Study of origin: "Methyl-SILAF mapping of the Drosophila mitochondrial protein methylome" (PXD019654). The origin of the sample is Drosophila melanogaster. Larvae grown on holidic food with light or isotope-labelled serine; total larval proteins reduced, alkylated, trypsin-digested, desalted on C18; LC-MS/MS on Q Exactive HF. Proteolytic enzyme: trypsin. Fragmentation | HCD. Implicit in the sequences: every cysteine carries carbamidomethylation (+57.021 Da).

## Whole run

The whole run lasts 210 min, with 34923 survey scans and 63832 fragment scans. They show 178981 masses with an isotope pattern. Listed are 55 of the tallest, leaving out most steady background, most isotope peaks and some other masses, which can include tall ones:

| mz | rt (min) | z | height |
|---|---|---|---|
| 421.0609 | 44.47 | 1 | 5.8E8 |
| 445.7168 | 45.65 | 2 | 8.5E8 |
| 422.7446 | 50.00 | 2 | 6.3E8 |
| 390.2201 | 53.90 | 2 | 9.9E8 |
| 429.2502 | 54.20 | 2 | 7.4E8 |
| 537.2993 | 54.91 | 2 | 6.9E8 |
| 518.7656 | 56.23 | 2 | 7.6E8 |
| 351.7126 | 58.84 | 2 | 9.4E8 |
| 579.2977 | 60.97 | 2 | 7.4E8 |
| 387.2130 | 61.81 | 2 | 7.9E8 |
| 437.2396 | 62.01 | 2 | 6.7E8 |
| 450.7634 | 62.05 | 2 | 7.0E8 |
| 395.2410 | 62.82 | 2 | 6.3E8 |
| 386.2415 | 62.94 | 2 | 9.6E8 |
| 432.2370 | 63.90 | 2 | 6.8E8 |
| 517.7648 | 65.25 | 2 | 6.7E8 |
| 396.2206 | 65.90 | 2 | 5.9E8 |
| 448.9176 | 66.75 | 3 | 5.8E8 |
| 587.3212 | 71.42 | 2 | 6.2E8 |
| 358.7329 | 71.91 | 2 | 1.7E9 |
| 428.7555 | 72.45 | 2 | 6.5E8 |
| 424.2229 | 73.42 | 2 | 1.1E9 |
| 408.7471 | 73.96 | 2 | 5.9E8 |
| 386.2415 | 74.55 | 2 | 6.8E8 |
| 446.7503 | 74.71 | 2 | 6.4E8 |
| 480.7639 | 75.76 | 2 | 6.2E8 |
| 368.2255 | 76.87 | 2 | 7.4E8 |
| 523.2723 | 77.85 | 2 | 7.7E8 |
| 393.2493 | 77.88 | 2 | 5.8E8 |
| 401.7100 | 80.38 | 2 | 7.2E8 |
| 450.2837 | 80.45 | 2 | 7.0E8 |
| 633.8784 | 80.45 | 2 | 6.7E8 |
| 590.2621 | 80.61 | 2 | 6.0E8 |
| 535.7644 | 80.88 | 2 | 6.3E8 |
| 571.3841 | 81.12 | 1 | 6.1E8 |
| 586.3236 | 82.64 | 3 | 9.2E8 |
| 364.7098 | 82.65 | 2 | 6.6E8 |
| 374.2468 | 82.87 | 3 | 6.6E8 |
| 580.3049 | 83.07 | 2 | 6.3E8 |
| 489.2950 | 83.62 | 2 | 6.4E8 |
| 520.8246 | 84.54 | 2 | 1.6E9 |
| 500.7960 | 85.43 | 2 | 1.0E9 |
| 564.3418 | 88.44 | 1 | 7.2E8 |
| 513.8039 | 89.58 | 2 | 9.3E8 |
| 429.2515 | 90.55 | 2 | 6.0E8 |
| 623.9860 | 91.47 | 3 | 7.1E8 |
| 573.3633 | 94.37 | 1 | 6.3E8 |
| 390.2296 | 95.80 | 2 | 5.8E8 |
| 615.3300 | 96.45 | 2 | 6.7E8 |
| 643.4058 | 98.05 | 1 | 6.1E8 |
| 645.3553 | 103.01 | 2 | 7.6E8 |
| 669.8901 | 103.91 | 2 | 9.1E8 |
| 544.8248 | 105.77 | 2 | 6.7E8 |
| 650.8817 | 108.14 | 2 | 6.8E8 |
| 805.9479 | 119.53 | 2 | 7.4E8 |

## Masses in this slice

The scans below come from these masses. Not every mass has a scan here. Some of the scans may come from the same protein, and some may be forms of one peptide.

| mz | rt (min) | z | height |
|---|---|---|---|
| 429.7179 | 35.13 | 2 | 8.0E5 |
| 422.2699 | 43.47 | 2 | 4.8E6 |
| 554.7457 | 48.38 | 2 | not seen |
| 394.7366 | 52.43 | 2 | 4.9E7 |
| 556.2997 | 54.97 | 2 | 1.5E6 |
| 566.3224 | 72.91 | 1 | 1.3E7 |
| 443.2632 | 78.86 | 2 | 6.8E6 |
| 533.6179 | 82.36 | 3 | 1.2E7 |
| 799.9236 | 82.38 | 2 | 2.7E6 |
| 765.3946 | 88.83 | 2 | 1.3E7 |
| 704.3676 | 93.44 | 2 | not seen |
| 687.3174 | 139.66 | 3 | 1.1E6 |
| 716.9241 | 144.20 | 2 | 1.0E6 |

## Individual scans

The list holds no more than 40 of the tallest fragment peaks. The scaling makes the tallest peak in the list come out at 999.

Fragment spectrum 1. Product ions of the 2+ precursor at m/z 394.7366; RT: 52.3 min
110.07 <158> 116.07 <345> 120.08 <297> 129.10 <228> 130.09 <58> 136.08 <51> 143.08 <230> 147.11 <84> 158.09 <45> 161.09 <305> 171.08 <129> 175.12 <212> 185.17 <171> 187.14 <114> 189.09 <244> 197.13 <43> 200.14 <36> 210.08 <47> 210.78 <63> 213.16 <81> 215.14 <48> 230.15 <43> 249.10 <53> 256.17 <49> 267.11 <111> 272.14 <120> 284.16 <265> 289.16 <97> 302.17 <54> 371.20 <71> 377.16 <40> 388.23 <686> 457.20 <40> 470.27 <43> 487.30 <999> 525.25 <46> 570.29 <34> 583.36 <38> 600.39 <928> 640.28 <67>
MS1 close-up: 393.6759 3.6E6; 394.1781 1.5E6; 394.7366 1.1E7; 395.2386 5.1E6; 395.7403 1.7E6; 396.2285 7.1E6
Top candidate: STIVVNR
Conf.: 70%
Could also be: something unlisted (30%)
What each peak is:
y1 175.12
y2 289.16
y3 388.23
y4 487.30
y5 600.39
b2 189.09
b3 302.17
y1-NH3 158.09
y2-NH3 272.14
y3-NH3 371.20
y4-NH3 470.27
y5-NH3 583.36
b2-H2O 171.08
b3-H2O 284.16
a2 161.09
internal-IV-CO 185.17
internal-TI-CO 187.14
internal-TI-H2O 197.13
internal-IV 213.16
internal-TI 215.14

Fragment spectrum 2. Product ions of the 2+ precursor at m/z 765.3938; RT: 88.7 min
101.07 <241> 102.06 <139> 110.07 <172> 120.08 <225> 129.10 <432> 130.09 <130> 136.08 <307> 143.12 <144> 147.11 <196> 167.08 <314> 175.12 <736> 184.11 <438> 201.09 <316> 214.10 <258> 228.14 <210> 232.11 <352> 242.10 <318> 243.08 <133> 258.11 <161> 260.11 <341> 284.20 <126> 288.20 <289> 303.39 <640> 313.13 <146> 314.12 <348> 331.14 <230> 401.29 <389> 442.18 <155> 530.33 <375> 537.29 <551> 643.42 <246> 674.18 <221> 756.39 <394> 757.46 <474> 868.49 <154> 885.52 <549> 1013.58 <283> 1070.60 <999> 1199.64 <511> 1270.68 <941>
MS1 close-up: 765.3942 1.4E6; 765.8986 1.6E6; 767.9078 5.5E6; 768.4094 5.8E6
Top candidate: QMAEGQQNLELIR
Conf.: 99%
What each peak is:
y1 175.12
y2 288.20
y3 401.29
y4 530.33
y5 643.42
y6 757.46
y7 885.52
y8 1013.58
y9 1070.60
y10 1199.64
y11 1270.68
b2 260.11
b3 331.14
y7-NH3 868.49
b2-H2O 242.10
b2-NH3 243.08
b3-H2O 313.13
b3-NH3 314.12
b4-H2O 442.18
a1 101.07
a2 232.11
parent-H2O++ 756.39
internal-AE 201.09
internal-NL 228.14
internal-AEG 258.11
E immonium 102.06

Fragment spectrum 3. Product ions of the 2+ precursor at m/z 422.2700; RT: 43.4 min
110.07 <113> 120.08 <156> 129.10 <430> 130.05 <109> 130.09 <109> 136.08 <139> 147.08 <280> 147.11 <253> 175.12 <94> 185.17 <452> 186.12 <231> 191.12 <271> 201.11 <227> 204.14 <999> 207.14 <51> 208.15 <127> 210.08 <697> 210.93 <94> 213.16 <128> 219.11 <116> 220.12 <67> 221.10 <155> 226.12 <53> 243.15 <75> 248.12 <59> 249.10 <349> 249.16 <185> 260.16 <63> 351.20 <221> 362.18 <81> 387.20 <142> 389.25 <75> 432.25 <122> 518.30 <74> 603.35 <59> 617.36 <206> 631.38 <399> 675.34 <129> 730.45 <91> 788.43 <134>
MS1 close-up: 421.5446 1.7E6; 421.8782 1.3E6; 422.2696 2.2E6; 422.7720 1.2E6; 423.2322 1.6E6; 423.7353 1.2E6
Top candidate: LVIENKK
Conf.: 90%
What each peak is:
y1 147.11
y3 389.25
y4 518.30
y5 631.38
y6 730.45
b2 213.16
y1-H2O 129.10
y1-NH3 130.09
a2 185.17

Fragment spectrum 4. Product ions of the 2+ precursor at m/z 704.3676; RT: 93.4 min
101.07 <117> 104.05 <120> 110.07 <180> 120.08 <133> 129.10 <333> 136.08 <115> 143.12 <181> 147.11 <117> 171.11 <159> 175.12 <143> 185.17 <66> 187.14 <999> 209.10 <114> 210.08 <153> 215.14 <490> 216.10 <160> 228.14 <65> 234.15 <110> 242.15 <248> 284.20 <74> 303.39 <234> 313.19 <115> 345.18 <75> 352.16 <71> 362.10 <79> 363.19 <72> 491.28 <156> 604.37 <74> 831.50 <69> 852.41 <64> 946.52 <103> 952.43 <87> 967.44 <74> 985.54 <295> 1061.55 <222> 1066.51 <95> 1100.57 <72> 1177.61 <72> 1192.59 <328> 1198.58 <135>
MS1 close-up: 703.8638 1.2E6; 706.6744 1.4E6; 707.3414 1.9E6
Top candidate: TLMDDLNIKESK selected as M+1
Conf.: 99%
What each peak is:
y1 147.11
y2 234.15
y3 363.19
y4 491.28
y5 604.37
y7 831.50
y8 946.52
y9 1061.55
y10 1192.59
b2 215.14
y1-H2O 129.10
y3-H2O 345.18
a2 187.14
internal-LN 228.14
internal-MDD 362.10
M immonium 104.05

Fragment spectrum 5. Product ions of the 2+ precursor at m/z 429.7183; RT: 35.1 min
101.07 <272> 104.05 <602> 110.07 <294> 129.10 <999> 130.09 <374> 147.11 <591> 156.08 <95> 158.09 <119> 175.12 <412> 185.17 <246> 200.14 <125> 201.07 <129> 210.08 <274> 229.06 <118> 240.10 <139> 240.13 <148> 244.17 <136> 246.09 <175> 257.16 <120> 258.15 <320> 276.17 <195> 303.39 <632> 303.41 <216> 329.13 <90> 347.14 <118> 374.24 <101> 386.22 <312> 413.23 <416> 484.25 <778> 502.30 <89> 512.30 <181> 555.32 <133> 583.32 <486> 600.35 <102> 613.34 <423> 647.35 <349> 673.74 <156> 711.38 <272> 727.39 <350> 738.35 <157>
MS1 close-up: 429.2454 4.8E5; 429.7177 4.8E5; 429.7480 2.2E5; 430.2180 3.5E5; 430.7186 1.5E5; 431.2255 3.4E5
Top candidate: MNTVHTR
Conf.: 99%
What each peak is:
y1 175.12
y2 276.17
y3 413.23
y4 512.30
y5 613.34
y6 727.39
b2 246.09
b3 347.14
y1-NH3 158.09
b2-NH3 229.06
b3-H2O 329.13
M immonium 104.05
H immonium 110.07

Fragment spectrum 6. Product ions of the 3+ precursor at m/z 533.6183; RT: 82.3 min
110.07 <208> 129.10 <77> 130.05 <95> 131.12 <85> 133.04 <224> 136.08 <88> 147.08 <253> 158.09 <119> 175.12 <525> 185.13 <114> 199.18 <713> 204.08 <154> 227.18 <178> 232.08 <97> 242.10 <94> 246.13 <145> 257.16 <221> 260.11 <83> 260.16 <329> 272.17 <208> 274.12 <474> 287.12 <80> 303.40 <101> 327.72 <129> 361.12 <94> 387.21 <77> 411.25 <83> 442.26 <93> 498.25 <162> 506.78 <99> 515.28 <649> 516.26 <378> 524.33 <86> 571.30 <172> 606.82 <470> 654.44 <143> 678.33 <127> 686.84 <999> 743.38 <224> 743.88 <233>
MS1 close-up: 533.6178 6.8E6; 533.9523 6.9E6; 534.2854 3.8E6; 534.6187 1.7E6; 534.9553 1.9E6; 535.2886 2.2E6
Top candidate: ILCAEENDIIRPR
Conf.: 99%
What each peak is:
y1 175.12
y2 272.17
y5 654.44
y5++ 327.72
y7++ 442.26
y8++ 506.78
y9++ 571.30
y10++ 606.82
y11++ 686.84
y12++ 743.38
b2 227.18
b3 387.21
y1-NH3 158.09
y3-NH3 411.25
y4-NH3 524.33
y11-NH3++ 678.33
a2 199.18
internal-CA-CO 204.08
internal-CA 232.08
internal-CAE 361.12
C(cam) immonium 133.04
y12++ isotope 743.88

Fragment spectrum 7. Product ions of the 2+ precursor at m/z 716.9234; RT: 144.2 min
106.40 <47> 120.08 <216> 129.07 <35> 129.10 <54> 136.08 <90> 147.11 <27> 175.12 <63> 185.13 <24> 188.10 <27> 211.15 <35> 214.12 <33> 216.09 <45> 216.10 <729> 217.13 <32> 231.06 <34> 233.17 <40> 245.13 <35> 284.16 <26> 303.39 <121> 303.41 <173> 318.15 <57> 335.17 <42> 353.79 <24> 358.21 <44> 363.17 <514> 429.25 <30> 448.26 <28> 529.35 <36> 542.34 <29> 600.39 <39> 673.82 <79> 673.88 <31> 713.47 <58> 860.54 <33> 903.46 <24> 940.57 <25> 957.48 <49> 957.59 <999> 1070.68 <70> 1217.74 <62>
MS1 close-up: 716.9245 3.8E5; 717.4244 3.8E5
Top candidate: TNFLPFIALLQR
Conf.: 99%
What each peak is:
y1 175.12
y4 529.35
y5 600.39
y6 713.47
y7 860.54
y8 957.59
y9 1070.68
y10 1217.74
b2 216.10
b3 363.17
y8-NH3 940.57
a2 188.10
a3 335.17
internal-IA 185.13
internal-LP 211.15
internal-PF-CO 217.13
internal-PF 245.13
internal-FLP 358.21
internal-PFIA 429.25
internal-PFIAL 542.34
F immonium 120.08

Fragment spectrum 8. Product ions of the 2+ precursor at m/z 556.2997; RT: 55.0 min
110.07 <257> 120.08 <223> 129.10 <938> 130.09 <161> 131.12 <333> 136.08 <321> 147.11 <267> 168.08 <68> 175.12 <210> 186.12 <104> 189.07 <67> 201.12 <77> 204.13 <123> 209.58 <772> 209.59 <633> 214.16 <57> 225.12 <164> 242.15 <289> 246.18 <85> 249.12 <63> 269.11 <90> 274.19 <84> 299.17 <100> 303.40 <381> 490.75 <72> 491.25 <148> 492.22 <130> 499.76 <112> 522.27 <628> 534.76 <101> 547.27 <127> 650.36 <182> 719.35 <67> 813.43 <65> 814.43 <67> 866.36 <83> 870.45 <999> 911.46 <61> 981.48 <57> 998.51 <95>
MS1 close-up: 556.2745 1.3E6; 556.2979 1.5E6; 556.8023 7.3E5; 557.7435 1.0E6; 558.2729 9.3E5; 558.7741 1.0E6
Top candidate: IQGYKPSYR
Conf.: 99%
What each peak is:
y1 175.12
y4 522.27
y5 650.36
y6 813.43
y7 870.45
y8 998.51
y8++ 499.76
b2 242.15
b3 299.17
y8-NH3 981.48
y8-H2O++ 490.75
y8-NH3++ 491.25
b2-NH3 225.12
a2 214.16
Y immonium 136.08

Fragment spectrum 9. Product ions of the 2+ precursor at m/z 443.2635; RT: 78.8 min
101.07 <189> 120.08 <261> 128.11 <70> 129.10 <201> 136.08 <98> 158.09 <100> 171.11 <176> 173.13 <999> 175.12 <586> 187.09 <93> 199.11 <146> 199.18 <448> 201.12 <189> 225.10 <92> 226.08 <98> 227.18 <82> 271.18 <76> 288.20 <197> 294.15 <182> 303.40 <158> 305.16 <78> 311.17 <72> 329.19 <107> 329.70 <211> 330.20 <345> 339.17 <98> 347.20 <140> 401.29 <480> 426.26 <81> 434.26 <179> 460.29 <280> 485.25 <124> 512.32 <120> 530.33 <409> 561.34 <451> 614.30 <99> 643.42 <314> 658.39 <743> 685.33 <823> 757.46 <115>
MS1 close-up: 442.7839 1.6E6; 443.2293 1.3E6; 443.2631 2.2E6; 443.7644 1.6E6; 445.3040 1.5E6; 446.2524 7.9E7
Compared with scan 2, the neutral mass is about 644.26 Da lighter. The peaks in common include scan 2's y1, y2, y3, y4, y5 and y6.
Top candidate: QNLELIR
Conf.: 99%
What each peak is:
y1 175.12
y2 288.20
y3 401.29
y4 530.33
y5 643.42
y6 757.46
y1-NH3 158.09
y2-NH3 271.18
y4-H2O 512.32
b2-H2O 225.10
b2-NH3 226.08
b3-NH3 339.17
a1 101.07
parent-H2O++ 434.26

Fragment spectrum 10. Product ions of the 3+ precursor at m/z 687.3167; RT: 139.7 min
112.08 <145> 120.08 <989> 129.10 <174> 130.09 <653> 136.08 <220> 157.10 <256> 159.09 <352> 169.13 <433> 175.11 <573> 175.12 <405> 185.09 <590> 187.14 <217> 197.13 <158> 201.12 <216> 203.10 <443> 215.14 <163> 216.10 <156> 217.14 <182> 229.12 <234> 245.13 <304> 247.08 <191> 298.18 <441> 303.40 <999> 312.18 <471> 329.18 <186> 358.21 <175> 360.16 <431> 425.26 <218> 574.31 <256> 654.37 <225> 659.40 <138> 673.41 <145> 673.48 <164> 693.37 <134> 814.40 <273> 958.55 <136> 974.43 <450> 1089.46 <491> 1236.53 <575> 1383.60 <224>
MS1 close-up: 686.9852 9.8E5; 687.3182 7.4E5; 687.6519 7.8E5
Top candidate: TTLMDLFFDCCTQIHR selected as M+2
Conf.: 99%
What each peak is:
y1 175.12
y2 312.18
y3 425.26
y5 654.37
y6 814.40
y7 974.43
y8 1089.46
y9 1236.53
y10 1383.60
b2 203.10
b2-H2O 185.09
b3-H2O 298.18
a2 175.11
internal-TL-CO 187.14
internal-TL-H2O 197.13
internal-DL-CO 201.12
internal-TL 215.14
internal-LM-CO 217.14
internal-DL 229.12
internal-LM 245.13
internal-MD 247.08
internal-LMD 360.16
F immonium 120.08

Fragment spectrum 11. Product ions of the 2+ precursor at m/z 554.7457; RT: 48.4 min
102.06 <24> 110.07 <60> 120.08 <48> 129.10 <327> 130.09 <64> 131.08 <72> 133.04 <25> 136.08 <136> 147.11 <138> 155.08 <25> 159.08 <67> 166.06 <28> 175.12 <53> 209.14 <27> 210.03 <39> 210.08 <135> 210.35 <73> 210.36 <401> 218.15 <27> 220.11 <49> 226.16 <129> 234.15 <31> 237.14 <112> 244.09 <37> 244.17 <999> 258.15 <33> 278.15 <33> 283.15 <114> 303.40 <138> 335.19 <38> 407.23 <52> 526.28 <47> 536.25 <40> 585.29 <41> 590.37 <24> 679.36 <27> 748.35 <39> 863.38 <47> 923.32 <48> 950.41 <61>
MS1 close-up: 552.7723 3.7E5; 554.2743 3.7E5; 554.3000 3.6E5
Top candidate: ASSDYSYTSK
Conf.: 99%
What each peak is:
y1 147.11
y2 234.15
y3 335.19
y5 585.29
y6 748.35
y7 863.38
y8 950.41
b2 159.08
y1-H2O 129.10
y1-NH3 130.09
a2 131.08
Y immonium 136.08

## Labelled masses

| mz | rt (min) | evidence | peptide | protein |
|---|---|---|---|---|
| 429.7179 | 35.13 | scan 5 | MNTVHTR | LD23856p (Q7K4T8) |
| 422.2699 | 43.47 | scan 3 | LVIENKK | bcn92 |
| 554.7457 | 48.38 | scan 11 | ASSDYSYTSK | fau |
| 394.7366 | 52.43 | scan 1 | STIVVNR (uncertain) | - |
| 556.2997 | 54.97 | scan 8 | IQGYKPSYR | LD23856p (Q7K4T8) |
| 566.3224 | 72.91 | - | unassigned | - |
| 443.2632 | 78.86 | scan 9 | QNLELIR | bcn92 |
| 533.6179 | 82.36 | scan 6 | ILCAEENDIIRPR | LD23856p (Q7K4T8) |
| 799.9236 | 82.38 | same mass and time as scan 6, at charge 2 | ILCAEENDIIRPR | LD23856p (Q7K4T8) |
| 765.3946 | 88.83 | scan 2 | QMAEGQQNLELIR | bcn92 |
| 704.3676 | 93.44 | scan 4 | TLMDDLNIKESK selected as M+1 | LD23856p (Q7K4T8) |
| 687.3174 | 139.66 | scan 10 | TTLMDLFFDCCTQIHR selected as M+2 | LD23856p (Q7K4T8) |
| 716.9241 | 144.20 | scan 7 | TNFLPFIALLQR | LD23856p (Q7K4T8) |

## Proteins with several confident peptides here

- Scans 2, 3 and 9: 3 peptides of LYR motif-containing protein 4 homolog (bcn92, O46098). These scans cover residues 53-65 and 79-85 of its 92 residues.
- Scans 4, 5, 6, 7, 8 and 10: 6 peptides of LD23856p (FBgn 33734, Q7K4T8). These scans cover residues 65-73, 121-136, 146-152, 241-252, 293-305 and 411-422 of its 458 residues.